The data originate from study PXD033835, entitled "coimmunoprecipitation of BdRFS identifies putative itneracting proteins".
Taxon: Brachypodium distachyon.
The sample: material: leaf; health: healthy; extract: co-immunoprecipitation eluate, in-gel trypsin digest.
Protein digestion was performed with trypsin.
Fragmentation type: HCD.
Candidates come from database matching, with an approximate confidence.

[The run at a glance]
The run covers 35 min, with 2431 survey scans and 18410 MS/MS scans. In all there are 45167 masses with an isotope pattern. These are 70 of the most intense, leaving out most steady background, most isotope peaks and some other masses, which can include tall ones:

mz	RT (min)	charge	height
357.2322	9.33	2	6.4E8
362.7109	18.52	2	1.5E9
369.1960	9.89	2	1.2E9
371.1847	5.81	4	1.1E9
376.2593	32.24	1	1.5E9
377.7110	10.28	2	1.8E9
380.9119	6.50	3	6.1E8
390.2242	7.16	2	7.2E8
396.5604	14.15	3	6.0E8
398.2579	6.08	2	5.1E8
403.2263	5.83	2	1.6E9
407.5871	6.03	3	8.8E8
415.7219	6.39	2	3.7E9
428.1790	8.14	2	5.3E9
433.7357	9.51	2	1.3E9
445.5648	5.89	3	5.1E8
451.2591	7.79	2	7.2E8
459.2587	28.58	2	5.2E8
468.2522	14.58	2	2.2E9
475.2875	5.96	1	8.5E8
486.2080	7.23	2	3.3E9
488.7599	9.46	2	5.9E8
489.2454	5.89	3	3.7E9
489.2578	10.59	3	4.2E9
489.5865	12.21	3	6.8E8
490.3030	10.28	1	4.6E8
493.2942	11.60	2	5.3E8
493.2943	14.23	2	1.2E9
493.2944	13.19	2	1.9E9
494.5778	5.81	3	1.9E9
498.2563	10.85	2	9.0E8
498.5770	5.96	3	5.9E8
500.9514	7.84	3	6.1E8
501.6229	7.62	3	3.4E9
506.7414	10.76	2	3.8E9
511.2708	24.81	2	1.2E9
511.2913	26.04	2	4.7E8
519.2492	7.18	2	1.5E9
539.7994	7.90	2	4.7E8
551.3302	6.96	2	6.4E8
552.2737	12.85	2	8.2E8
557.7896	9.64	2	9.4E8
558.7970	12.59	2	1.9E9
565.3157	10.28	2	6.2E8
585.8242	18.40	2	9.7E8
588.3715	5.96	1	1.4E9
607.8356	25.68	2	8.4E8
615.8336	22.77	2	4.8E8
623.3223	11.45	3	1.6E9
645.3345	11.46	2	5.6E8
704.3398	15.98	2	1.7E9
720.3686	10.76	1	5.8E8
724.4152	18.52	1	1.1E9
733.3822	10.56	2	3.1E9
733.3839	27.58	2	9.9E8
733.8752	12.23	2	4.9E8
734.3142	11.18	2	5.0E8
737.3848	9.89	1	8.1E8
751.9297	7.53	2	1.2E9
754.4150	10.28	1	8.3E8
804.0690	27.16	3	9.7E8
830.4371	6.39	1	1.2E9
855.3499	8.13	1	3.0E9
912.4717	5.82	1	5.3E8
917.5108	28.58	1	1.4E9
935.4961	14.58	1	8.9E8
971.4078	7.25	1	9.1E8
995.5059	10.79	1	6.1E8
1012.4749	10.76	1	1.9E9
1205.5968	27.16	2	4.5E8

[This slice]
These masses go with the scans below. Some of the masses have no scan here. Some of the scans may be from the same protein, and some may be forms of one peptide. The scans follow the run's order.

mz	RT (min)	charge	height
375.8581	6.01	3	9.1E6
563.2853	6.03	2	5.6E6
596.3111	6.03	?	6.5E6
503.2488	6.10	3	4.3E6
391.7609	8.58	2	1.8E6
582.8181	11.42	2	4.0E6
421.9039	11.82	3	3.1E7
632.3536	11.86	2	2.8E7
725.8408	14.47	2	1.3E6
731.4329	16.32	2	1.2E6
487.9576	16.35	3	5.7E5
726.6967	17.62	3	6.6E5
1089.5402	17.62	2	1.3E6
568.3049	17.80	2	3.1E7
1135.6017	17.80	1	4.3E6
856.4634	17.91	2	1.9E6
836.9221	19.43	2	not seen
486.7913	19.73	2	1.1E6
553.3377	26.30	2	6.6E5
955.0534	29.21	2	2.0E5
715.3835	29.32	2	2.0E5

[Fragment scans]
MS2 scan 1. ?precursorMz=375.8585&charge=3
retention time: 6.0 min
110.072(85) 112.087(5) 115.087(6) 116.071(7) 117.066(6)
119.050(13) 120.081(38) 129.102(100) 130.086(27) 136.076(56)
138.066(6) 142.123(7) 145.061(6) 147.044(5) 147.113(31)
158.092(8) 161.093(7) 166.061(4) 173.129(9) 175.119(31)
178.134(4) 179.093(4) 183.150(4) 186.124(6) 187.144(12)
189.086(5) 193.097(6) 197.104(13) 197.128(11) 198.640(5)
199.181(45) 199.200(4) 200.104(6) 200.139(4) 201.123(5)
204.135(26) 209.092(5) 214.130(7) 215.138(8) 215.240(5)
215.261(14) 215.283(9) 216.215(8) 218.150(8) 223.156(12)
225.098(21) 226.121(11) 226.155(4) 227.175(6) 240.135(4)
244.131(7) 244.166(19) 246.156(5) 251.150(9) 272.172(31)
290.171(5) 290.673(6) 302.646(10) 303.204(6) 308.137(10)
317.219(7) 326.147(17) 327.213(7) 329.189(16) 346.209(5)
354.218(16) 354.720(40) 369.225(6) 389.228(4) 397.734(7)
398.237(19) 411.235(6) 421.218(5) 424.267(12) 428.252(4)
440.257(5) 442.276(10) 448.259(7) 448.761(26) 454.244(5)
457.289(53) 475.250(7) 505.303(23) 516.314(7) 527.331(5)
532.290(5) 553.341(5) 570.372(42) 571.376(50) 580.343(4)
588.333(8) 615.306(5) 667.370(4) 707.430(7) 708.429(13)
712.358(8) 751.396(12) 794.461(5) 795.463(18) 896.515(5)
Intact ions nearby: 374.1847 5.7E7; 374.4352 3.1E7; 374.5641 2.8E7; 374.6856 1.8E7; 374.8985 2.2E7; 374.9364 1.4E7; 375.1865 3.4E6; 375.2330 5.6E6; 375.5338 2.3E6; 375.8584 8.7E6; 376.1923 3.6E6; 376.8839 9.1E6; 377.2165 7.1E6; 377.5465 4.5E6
Candidate peptides:
- MDKYLEQAK | 90%
Source protein: VWFA domain-containing protein (LOC100838814, I1I6Z5)
Fragment annotation: {"129.102": "y1-18", "130.086": "y1-17", "136.076": "immonium Y", "147.113": "y1", "200.139": "y2-18", "201.123": "y2-17", "218.150": "y2", "346.209": "y3", "440.257": "y7^2", "475.250": "y4", "588.333": "y5", "751.396": "y6"}

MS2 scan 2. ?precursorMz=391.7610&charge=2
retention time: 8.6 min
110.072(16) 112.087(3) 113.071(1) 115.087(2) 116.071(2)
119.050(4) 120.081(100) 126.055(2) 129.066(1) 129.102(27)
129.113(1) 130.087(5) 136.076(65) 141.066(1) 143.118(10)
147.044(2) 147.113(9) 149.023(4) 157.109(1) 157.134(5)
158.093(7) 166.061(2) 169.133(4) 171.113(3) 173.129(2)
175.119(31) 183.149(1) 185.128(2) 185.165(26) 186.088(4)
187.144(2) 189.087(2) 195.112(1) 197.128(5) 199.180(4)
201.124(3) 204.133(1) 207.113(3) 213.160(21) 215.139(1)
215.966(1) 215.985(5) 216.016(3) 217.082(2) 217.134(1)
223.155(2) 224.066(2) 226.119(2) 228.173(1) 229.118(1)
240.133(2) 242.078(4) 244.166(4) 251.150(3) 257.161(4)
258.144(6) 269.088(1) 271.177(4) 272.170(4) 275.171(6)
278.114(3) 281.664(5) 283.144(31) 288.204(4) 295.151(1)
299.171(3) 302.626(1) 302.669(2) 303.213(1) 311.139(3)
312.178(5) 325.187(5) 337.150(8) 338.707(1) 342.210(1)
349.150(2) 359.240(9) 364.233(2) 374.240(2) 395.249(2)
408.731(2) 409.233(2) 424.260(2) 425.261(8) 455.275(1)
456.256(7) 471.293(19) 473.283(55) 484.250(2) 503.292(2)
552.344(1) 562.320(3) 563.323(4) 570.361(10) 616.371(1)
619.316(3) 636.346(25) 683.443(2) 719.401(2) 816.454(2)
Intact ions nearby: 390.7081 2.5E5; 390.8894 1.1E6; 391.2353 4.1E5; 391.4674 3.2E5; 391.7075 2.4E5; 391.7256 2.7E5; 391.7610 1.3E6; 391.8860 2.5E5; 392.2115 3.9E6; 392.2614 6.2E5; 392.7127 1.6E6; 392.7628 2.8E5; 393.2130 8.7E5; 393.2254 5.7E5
Candidate peptides:
- VLVPVQK | 99%
Source protein: K Homology domain-containing protein (LOC100838942, I1IGS9)
Fragment annotation: {"129.102": "y1-18", "130.087": "y1-17", "147.113": "y1", "185.165": "a2", "213.160": "b2", "257.161": "y2-18", "258.144": "y2-17", "275.171": "y2", "374.240": "y3", "471.293": "y4", "570.361": "y5", "683.443": "y6"}

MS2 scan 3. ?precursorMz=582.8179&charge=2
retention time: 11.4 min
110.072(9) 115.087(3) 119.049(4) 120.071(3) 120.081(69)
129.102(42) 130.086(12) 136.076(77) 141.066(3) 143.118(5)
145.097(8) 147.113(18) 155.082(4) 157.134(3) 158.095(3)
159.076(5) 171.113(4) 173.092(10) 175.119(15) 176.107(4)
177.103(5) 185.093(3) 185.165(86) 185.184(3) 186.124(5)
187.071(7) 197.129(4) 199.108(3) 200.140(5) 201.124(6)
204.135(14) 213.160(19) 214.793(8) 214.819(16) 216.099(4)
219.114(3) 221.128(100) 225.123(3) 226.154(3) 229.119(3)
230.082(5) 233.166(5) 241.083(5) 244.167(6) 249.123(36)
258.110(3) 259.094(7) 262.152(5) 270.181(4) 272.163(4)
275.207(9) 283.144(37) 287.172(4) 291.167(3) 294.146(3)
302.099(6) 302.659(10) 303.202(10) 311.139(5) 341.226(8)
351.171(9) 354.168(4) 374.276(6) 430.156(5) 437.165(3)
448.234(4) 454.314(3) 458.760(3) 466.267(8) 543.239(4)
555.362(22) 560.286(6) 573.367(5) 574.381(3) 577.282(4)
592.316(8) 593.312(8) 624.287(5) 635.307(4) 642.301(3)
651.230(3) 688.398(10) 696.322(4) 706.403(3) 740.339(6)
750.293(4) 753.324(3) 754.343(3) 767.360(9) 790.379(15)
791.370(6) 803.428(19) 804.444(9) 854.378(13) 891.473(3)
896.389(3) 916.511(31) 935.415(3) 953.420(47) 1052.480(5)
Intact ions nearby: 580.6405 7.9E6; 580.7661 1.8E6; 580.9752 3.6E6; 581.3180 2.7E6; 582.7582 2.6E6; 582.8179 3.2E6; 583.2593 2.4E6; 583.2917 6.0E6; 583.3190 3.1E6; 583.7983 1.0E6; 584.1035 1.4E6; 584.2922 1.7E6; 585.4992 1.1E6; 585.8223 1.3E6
Candidate peptides:
- TFLDDAQVKK | 99%
Source protein: Germin-like protein (BRADI_3g37680v3, A0A2K2D1T6)
Fragment annotation: {"120.081": "immonium F", "129.102": "y1-18", "130.086": "y1-17", "147.113": "y1", "221.128": "a2", "249.123": "b2", "275.207": "y2", "302.099": "int(DDA)", "374.276": "y3", "430.156": "int(DDAQ)", "458.760": "y8^2", "573.367": "y5", "688.398": "y6", "803.428": "y7", "916.511": "y8"}

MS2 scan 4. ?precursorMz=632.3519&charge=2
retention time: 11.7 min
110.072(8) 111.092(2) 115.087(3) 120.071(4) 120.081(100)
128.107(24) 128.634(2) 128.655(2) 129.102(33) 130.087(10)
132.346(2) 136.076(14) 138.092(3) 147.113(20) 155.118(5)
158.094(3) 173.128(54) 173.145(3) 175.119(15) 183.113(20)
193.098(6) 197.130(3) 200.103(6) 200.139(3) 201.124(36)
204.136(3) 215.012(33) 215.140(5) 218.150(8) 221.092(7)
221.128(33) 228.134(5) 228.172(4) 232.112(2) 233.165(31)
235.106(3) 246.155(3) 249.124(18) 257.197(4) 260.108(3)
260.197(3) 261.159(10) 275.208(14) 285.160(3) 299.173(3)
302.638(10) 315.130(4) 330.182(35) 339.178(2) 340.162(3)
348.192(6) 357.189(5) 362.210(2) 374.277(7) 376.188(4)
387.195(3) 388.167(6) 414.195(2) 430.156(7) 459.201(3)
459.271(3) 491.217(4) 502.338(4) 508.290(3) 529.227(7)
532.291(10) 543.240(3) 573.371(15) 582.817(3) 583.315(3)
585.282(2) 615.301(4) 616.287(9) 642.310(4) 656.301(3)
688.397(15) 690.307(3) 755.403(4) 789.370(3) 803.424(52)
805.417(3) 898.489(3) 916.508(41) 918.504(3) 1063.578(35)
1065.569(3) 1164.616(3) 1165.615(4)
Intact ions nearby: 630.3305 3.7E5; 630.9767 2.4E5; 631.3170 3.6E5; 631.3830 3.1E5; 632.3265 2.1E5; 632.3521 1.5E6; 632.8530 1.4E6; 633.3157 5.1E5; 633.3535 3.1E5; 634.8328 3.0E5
Against scan 3, this peptide measures about 99.07 Da heavier. The peaks in common include scan 3's y1, y2, y3, y5, y6, y7 and y8. Shifted by that mass: scan 3's b2 to 348.192 (b3 here).
Candidate peptides:
- VTFLDDAQVKK | 99%
Source protein: Germin-like protein (BRADI_3g37680v3, A0A2K2D1T6)
Fragment annotation: {"120.081": "immonium F", "129.102": "y1-18", "130.087": "y1-17", "147.113": "y1", "173.128": "a2", "183.113": "b2-18", "200.103": "int(AQ)", "200.139": "int(QV-28)", "201.124": "b2", "221.128": "int(TF-28)", "228.134": "int(QV)", "228.172": "int(VK)", "233.165": "int(FL-28)", "249.124": "int(TF)", "257.197": "y2-18", "261.159": "int(FL)", "275.208": "y2", "299.173": "int(AQV)", "315.130": "int(DAQ)", "330.182": "b3-18", "348.192": "b3", "362.210": "int(TFL)", "374.277": "y3", "376.188": "int(FLD)", "414.195": "int(DAQV)", "430.156": "int(DDAQ)", "491.217": "int(FLDD)", "502.338": "y4", "532.291": "y9^2", "573.371": "y5", "582.817": "y10^2", "583.315": "y10^2 M+1", "688.397": "y6", "803.424": "y7", "916.508": "y8", "1063.578": "y9", "1164.616": "y10", "1165.615": "y10 M+1"}

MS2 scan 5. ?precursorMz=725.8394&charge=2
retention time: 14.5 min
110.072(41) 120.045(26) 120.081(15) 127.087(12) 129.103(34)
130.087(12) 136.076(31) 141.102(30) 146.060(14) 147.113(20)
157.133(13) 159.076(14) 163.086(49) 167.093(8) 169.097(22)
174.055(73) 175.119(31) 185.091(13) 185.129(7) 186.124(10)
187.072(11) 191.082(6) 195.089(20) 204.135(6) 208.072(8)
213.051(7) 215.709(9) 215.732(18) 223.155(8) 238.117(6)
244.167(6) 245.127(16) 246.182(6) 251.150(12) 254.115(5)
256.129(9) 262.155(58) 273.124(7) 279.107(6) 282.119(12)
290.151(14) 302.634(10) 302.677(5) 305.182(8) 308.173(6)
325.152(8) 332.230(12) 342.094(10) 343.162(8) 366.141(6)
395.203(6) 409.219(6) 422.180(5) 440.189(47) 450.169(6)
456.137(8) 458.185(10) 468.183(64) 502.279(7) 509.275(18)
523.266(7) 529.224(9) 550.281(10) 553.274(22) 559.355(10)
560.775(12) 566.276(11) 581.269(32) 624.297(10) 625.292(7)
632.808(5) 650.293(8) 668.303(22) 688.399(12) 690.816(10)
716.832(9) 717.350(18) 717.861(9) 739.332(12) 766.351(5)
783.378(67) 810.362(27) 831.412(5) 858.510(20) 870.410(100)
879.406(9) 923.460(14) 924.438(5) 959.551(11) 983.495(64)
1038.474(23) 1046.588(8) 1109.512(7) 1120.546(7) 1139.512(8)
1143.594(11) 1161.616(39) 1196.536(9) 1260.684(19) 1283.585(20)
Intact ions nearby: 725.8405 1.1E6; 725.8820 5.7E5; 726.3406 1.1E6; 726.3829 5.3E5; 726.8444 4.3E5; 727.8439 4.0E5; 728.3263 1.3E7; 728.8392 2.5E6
Candidate peptides:
- DASGHLSPYNFSR | 99%
Source protein: cinnamyl-alcohol dehydrogenase (CAD3, I1IPY7)
Fragment annotation: {"110.072": "immonium H", "120.081": "immonium F", "136.076": "immonium Y", "159.076": "a2", "175.119": "y1", "187.072": "b2", "245.127": "y2-17", "262.155": "y2", "282.119": "int(SGH)", "308.173": "int(GHL)", "395.203": "int(SGHL)", "409.219": "y3", "440.189": "a5", "450.169": "b5-18", "468.183": "b5", "523.266": "y4", "553.274": "a6", "560.775": "y9^2", "581.269": "b6", "624.297": "y11-17^2", "632.808": "y11^2", "650.293": "b7-18", "668.303": "b7", "716.832": "parent-18^2", "766.351": "y6-17", "783.378": "y6", "870.410": "y7", "983.495": "y8", "1120.546": "y9"}

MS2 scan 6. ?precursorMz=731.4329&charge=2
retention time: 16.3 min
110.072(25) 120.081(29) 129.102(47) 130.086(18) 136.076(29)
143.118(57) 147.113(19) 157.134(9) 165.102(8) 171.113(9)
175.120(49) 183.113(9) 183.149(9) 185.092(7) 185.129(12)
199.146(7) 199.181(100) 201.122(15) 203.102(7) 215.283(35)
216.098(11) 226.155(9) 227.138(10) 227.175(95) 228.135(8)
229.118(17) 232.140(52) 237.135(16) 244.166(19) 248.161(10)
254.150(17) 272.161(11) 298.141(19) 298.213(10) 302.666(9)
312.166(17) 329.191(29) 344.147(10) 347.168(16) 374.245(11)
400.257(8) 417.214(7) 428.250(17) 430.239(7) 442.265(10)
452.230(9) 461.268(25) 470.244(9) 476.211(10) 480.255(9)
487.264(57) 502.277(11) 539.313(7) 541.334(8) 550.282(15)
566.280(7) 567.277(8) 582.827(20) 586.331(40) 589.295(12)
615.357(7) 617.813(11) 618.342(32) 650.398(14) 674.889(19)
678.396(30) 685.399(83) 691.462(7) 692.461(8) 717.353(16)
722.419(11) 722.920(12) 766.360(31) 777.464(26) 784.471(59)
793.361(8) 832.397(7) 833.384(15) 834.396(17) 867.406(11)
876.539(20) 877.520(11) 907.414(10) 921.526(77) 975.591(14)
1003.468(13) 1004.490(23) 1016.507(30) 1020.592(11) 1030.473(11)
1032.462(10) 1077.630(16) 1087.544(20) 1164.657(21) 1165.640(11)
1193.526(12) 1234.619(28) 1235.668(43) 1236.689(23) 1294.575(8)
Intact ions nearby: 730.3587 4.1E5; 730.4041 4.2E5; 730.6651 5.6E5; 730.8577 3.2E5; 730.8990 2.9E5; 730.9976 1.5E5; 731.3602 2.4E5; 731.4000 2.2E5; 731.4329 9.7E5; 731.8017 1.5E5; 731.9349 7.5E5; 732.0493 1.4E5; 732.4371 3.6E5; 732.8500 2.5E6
Candidate peptides:
- ILASGVHVVVGTPGR | 99%
Source protein: RNA helicase (LOC100844546, I1GWP1)
Fragment annotation: {"110.072": "immonium H", "157.134": "int(LA-28)", "175.120": "y1", "185.129": "int(LA)", "199.146": "int(VV)", "199.181": "a2", "216.098": "int(ASG)", "227.175": "b2", "232.140": "y2", "237.135": "int(VH)", "254.150": "int(LAS-18)", "272.161": "int(LAS)", "298.213": "b3", "312.166": "y3-17", "329.191": "y3", "430.239": "y4", "442.265": "b5", "461.268": "y9^2", "470.244": "y5-17", "487.264": "y5", "539.313": "y11^2", "541.334": "b6", "582.827": "y12^2", "586.331": "y6", "618.342": "y13^2", "650.398": "a7", "674.889": "y14^2", "678.396": "b7", "685.399": "y7", "722.419": "parent-18^2", "722.920": "parent-17^2", "777.464": "b8", "784.471": "y8", "876.539": "b9", "921.526": "y9", "975.591": "b10", "1020.592": "y10", "1077.630": "y11", "1164.657": "y12", "1235.668": "y13"}

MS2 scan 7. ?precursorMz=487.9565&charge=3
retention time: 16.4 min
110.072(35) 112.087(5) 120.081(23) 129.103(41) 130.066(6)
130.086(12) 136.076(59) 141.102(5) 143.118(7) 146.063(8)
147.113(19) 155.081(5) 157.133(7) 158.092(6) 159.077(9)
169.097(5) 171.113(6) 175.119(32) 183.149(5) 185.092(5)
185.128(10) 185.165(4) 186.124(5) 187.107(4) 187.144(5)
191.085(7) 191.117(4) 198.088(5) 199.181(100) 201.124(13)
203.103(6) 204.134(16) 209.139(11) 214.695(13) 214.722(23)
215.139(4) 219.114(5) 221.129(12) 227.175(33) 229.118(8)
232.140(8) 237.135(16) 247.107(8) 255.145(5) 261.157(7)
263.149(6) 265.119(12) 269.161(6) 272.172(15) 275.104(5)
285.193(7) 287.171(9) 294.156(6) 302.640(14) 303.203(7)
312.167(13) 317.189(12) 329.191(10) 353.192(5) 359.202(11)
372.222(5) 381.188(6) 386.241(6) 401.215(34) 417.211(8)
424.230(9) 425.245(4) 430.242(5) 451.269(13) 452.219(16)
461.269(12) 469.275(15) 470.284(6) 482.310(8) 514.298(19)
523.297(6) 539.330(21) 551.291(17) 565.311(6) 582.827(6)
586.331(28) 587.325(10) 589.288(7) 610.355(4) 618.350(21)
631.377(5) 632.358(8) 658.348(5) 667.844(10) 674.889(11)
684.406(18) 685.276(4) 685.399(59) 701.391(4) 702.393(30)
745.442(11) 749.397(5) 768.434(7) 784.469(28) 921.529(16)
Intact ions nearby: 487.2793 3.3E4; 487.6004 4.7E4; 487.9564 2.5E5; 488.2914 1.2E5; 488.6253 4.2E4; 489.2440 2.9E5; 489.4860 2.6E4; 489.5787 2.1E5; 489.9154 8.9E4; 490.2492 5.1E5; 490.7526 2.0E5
The same neutral mass as scan 6, at another charge and at about the same time. Recurring here: that scan's y6, y7, y8, y9, y9^2, y12^2, y13^2 and y14^2.
Candidate peptides:
- ILASGVHVVVGTPGR | 99%
Source protein: RNA helicase (LOC100844546, I1GWP1)
Fragment annotation: {"110.072": "immonium H", "112.087": "immonium R-17", "158.092": "y1-17", "175.119": "y1", "199.181": "a2", "227.175": "b2", "232.140": "y2", "294.156": "int(GVH)", "312.167": "y3-17", "329.191": "y3", "381.188": "int(SGVH)", "430.242": "y4", "461.269": "y9^2", "582.827": "y12^2", "586.331": "y6", "618.350": "y13^2", "674.889": "y14^2", "685.399": "y7", "784.469": "y8", "921.529": "y9"}

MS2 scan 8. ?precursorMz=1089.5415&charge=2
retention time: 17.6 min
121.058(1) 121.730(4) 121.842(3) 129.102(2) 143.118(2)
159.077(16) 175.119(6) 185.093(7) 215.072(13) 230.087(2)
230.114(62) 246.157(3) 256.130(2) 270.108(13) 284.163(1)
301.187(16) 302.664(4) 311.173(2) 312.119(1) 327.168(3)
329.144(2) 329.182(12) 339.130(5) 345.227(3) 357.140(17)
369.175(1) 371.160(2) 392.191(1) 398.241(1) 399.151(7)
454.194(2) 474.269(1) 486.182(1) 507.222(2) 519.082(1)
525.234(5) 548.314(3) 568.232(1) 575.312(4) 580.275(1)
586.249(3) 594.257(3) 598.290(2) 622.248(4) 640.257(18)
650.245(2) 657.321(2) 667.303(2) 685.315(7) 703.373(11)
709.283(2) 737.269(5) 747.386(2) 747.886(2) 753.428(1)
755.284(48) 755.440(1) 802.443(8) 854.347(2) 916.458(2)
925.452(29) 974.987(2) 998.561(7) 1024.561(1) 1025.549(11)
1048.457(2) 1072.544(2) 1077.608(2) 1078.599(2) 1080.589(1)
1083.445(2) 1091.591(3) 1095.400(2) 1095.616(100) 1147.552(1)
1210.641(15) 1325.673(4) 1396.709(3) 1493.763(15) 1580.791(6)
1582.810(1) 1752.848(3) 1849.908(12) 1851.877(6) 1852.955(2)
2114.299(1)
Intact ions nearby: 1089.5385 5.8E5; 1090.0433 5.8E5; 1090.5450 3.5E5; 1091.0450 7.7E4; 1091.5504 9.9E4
Candidate peptides:
- TGAVPGDSPADDPPVVQTEVAR | 99%
Source protein: VWFA domain-containing protein (LOC100838814, I1I6Z5)
Fragment annotation: {"159.077": "b2", "175.119": "y1", "185.093": "int(SP)", "230.114": "b3", "246.157": "y2", "256.130": "int(SPA)", "270.108": "int(PGD)", "301.187": "a4", "311.173": "b4-18", "329.182": "b4", "345.227": "y3", "357.140": "int(PGDS)", "369.175": "int(VPGD)", "399.151": "int(PADD)", "454.194": "int(PGDSP)", "474.269": "y4", "525.234": "int(PGDSPA)", "575.312": "y5", "580.275": "b7-18", "598.290": "b7", "657.321": "a8", "667.303": "b8-18", "685.315": "b8", "703.373": "y6", "747.386": "y14^2", "747.886": "y14^2 M+1", "802.443": "y7", "925.452": "y18^2", "974.987": "y19^2", "998.561": "y9", "1077.608": "y10-18", "1078.599": "y10-17", "1095.616": "y10", "1210.641": "y11", "1325.673": "y12", "1396.709": "y13", "1493.763": "y14", "1580.791": "y15", "1752.848": "y17", "1849.908": "y18"}

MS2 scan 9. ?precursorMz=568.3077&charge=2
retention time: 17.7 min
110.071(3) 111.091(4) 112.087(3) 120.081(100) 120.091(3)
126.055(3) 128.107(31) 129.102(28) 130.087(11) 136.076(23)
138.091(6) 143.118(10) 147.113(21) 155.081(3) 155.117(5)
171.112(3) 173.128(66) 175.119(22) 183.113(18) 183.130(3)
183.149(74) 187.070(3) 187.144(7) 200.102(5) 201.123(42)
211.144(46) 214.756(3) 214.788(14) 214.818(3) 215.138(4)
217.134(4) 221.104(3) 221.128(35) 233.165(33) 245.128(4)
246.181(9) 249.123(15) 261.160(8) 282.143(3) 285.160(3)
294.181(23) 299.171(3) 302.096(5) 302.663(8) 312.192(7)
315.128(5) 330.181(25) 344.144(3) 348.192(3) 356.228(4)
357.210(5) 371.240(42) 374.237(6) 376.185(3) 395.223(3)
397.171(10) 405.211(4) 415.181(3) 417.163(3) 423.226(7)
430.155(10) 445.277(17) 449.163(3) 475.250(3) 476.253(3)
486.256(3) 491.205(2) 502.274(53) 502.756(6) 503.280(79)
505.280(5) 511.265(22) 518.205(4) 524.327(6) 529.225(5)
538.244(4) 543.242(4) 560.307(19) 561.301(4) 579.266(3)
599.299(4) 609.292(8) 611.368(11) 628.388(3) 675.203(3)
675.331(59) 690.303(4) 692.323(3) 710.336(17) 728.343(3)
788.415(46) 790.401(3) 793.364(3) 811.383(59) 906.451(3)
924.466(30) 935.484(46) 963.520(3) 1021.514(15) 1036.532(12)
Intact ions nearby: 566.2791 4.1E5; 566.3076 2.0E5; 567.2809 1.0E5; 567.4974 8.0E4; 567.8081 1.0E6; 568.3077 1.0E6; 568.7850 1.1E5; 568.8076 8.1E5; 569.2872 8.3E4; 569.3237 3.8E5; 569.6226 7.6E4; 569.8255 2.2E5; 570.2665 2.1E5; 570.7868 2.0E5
Against scan 4, the neutral mass is about 128.09 Da lighter. Shared peaks include scan 4's b2, b3 and y1. Moved by the same mass: scan 4's y3 to 246.181 (y2 here), y5 to 445.277 (y4 here), y6 to 560.307 (y5 here), y7 to 675.331 (y6 here), y8 to 788.415 (y7 here).
Candidate peptides:
- VTFLDDAQVK | 99%
Source protein: Germin-like protein (BRADI_3g37680v3, A0A2K2D1T6)
Fragment annotation: {"120.081": "immonium F", "129.102": "y1-18", "130.087": "y1-17", "147.113": "y1", "173.128": "a2", "183.113": "b2-18", "201.123": "b2", "246.181": "y2", "299.171": "int(AQV)", "302.096": "int(DDA)", "315.128": "int(DAQ)", "330.181": "b3-18", "344.144": "int(LDD)", "348.192": "b3", "356.228": "y3-18", "357.210": "y3-17", "374.237": "y3", "376.185": "int(FLD)", "415.181": "int(LDDA)", "430.155": "int(DDAQ)", "445.277": "y4", "560.307": "y5", "675.331": "y6", "788.415": "y7", "935.484": "y8", "1036.532": "y9"}

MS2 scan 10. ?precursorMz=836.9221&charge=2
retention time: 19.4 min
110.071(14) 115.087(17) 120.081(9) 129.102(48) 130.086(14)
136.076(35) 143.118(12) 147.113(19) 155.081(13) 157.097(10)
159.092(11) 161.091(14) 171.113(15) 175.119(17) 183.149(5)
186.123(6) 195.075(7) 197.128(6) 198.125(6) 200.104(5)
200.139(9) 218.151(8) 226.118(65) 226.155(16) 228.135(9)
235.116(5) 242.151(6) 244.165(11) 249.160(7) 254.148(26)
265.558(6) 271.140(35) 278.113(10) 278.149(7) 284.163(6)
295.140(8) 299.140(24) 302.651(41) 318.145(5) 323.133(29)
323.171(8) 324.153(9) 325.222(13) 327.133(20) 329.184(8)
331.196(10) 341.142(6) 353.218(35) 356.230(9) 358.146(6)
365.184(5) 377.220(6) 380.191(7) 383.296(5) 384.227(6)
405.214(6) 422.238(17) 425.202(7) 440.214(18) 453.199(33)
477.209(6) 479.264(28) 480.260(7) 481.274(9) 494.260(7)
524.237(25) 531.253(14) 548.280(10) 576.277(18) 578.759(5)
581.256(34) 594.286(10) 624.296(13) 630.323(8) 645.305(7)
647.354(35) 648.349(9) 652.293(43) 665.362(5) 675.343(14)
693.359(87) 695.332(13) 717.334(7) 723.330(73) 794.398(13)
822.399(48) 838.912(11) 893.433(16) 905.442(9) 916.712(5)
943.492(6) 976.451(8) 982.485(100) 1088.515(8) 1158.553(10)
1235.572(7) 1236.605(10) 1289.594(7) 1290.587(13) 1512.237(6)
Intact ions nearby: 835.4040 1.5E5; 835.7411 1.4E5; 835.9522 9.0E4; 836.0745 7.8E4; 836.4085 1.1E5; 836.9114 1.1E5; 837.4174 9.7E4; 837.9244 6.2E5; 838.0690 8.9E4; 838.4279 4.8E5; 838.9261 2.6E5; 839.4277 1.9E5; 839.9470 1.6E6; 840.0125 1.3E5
Candidate peptides: no reliable match

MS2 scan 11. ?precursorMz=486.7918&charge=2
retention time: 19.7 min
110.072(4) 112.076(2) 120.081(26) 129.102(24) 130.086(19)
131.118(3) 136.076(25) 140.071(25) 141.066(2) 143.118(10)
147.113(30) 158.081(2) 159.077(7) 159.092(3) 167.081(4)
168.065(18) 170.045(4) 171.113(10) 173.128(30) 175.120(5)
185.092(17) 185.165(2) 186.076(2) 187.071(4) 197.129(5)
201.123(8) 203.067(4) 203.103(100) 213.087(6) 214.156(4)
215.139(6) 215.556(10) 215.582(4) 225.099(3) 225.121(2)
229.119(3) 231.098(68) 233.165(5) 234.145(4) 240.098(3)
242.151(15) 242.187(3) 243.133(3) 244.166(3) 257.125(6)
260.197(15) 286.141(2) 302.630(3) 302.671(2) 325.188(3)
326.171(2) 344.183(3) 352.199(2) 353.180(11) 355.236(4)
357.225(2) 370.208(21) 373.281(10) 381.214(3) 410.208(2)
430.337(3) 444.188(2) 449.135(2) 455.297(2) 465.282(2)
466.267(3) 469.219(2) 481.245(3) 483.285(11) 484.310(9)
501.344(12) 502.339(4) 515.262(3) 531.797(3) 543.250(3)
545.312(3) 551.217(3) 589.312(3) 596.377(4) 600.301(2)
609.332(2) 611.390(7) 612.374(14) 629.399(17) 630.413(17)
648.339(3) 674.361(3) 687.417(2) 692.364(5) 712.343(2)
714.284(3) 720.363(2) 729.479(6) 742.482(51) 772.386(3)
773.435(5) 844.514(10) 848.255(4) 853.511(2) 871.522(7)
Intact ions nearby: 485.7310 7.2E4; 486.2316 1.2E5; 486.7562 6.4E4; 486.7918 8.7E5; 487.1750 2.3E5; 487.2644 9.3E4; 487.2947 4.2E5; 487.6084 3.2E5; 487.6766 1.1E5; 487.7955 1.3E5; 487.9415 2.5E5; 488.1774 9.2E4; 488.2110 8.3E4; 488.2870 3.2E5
Candidate peptides:
- TELQQLLK | 99%
Source protein: VWFA domain-containing protein (LOC100838814, I1I6Z5)
Fragment annotation: {"129.102": "y1-18", "130.086": "y1-17", "147.113": "y1", "203.103": "a2", "213.087": "b2-18", "214.156": "int(LQ-28)", "215.139": "int(EL-28)", "225.121": "int(EL-18)", "231.098": "b2", "242.151": "int(LQ)", "242.187": "y2-18", "243.133": "int(EL)", "257.125": "int(QQ)", "260.197": "y2", "326.171": "b3-18", "344.183": "b3", "355.236": "int(QLL)", "370.208": "int(LQQ)", "373.281": "y3", "484.310": "y4-17", "501.344": "y4", "600.301": "b5", "612.374": "y5-17", "629.399": "y5", "742.482": "y6", "853.511": "y7-18", "871.522": "y7"}

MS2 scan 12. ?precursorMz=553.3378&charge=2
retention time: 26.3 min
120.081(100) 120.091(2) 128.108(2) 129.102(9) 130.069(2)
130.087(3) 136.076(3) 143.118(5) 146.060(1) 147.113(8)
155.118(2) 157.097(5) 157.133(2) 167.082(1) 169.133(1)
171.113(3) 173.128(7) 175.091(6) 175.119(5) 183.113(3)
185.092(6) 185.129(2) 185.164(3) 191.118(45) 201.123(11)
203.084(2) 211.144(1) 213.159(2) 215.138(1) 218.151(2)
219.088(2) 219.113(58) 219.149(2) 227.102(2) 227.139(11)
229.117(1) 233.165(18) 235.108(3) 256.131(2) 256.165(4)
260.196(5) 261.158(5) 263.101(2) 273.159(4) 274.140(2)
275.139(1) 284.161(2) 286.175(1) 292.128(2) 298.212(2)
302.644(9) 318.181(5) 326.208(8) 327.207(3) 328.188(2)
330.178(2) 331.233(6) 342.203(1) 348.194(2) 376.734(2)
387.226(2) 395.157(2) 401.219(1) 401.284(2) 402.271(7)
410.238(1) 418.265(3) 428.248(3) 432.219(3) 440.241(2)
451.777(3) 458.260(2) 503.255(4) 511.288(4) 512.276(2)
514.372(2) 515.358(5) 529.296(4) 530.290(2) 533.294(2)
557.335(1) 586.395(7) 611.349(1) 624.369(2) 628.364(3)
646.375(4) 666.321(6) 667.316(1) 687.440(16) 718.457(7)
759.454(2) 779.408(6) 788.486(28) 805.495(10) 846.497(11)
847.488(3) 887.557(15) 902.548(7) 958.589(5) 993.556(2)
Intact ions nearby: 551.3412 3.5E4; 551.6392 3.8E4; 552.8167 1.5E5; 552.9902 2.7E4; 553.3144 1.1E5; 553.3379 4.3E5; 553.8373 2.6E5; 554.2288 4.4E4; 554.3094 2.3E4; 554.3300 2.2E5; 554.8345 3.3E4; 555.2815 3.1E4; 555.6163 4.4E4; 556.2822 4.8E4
Candidate peptides:
- FAVTTALAALK | 99%
Source protein: Carboxypeptidase (LOC100837185, I1I9I9)
Fragment annotation: {"120.081": "immonium F", "129.102": "y1-18", "130.087": "y1-17", "143.118": "int(AV-28)", "147.113": "y1", "157.133": "int(AL-28)", "171.113": "int(AV)", "173.128": "int(VT-28)", "183.113": "int(VT-18)", "185.129": "int(AL)", "191.118": "a2", "201.123": "int(VT)", "219.113": "b2", "256.131": "int(TTA-18)", "256.165": "int(ALA)", "260.196": "y2", "274.140": "int(TTA)", "286.175": "int(TAL)", "318.181": "b3", "331.233": "y3", "387.226": "int(TTAL)", "401.219": "b4-18", "402.271": "y4", "515.358": "y5", "586.395": "y6", "687.440": "y7", "788.486": "y8", "887.557": "y9", "958.589": "y10"}

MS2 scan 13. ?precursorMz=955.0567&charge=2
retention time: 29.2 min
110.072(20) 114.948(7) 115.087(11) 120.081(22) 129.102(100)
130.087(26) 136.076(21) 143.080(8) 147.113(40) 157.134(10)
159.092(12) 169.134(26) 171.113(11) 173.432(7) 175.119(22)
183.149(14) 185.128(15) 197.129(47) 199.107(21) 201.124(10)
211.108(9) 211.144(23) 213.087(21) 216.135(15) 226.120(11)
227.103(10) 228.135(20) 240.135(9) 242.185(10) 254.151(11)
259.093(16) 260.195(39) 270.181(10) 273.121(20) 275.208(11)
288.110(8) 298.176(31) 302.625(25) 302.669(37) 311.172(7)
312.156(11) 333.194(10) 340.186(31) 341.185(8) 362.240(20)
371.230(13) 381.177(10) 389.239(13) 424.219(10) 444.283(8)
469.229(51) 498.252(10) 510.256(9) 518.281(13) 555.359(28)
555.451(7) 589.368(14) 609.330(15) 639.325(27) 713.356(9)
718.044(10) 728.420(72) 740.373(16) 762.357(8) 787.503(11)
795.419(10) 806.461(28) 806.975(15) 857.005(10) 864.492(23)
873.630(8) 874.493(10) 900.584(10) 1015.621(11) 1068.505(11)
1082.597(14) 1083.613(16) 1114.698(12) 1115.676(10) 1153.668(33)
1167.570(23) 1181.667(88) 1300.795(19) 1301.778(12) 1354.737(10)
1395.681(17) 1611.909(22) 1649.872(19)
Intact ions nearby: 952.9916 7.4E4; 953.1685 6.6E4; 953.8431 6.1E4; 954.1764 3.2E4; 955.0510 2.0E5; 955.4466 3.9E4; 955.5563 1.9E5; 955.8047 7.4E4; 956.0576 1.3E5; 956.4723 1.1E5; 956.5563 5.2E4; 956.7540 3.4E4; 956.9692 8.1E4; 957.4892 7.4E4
Candidate peptides:
- AITLRPPDFAVPLEELK | 90%
Source protein: Aminotransferase class I/classII large domain-containing protein (LOC100842390, I1IQP0)
Fragment annotation: {"120.081": "immonium F", "129.102": "y1-18", "130.087": "y1-17", "147.113": "y1", "157.134": "a2", "185.128": "b2", "242.185": "y2-18", "260.195": "y2", "340.186": "int(PLE)", "371.230": "y3-18", "389.239": "y3", "469.229": "int(PLEE)", "518.281": "y4", "555.359": "b5", "728.420": "y6", "864.492": "b8", "1082.597": "b10", "1153.668": "a11", "1181.667": "b11"}

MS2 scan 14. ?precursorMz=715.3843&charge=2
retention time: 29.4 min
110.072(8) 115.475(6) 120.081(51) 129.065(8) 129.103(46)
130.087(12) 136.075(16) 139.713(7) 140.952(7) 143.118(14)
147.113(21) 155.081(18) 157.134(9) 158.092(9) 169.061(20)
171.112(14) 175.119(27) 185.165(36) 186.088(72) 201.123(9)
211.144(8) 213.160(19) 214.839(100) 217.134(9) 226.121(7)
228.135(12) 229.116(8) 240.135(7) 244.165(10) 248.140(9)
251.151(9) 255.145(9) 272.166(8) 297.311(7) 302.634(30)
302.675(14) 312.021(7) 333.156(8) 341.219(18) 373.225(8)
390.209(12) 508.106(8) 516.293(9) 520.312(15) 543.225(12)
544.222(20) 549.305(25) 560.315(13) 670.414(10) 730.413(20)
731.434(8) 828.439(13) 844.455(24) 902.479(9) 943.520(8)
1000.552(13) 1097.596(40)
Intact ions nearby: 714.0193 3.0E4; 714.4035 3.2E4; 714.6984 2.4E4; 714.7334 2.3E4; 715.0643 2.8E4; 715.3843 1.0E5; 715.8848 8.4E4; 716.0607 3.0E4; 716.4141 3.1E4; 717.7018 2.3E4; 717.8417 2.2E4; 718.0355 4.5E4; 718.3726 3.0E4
Candidate peptides:
- GQFPGVNGLGISGAR | 99%
Source protein: Germin-like protein (BRADI_3g37680v3, A0A2K2D1T6)
Fragment annotation: {"120.081": "immonium F", "158.092": "a2", "169.061": "b2-17", "175.119": "y1", "186.088": "b2", "228.135": "int(GLG)", "333.156": "b3", "341.219": "int(GLGI)", "390.209": "y4", "549.305": "y12^2", "560.315": "y6", "730.413": "y8", "844.455": "y9", "943.520": "y10", "1000.552": "y11", "1097.596": "y12"}

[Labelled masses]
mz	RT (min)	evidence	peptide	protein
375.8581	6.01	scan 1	MDKYLEQAK	VWFA domain-containing protein (I1I6Z5)
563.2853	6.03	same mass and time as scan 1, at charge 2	MDKYLEQAK	VWFA domain-containing protein (I1I6Z5)
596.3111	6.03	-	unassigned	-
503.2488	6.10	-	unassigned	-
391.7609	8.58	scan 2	VLVPVQK	K Homology domain-containing protein (I1IGS9)
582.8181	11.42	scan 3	TFLDDAQVKK	Germin-like protein (A0A2K2D1T6)
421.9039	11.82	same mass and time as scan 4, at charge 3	VTFLDDAQVKK	Germin-like protein (A0A2K2D1T6)
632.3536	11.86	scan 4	VTFLDDAQVKK	Germin-like protein (A0A2K2D1T6)
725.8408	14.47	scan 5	DASGHLSPYNFSR	CAD3
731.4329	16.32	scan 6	ILASGVHVVVGTPGR	RNA helicase (I1GWP1)
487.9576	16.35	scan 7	ILASGVHVVVGTPGR	RNA helicase (I1GWP1)
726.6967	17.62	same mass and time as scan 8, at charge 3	TGAVPGDSPADDPPVVQTEVAR	VWFA domain-containing protein (I1I6Z5)
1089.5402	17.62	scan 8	TGAVPGDSPADDPPVVQTEVAR	VWFA domain-containing protein (I1I6Z5)
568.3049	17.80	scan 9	VTFLDDAQVK	Germin-like protein (A0A2K2D1T6)
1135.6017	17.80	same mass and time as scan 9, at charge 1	VTFLDDAQVK	Germin-like protein (A0A2K2D1T6)
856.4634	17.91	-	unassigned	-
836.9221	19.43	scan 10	unassigned	-
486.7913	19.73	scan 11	TELQQLLK	VWFA domain-containing protein (I1I6Z5)
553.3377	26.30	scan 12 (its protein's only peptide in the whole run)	FAVTTALAALK	Carboxypeptidase (I1I9I9) (rests on one peptide)
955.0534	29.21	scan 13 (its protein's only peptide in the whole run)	AITLRPPDFAVPLEELK	Aminotransferase class I/classII large domain-containing protein (I1IQP0) (rests on one peptide)
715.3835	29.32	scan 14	GQFPGVNGLGISGAR	Germin-like protein (A0A2K2D1T6)

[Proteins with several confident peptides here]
- Scans 1, 8 and 11: 3 peptides of VWFA domain-containing protein (LOC100838814, I1I6Z5). These scans cover residues 331-352, 401-408 and 453-461 of its 519 residues.
- Scans 3, 4, 9 and 14: 4 peptides of Germin-like protein (BRADI_3g37680v3, A0A2K2D1T6). These scans cover residues 131-145 and 247-257 of its 266 residues.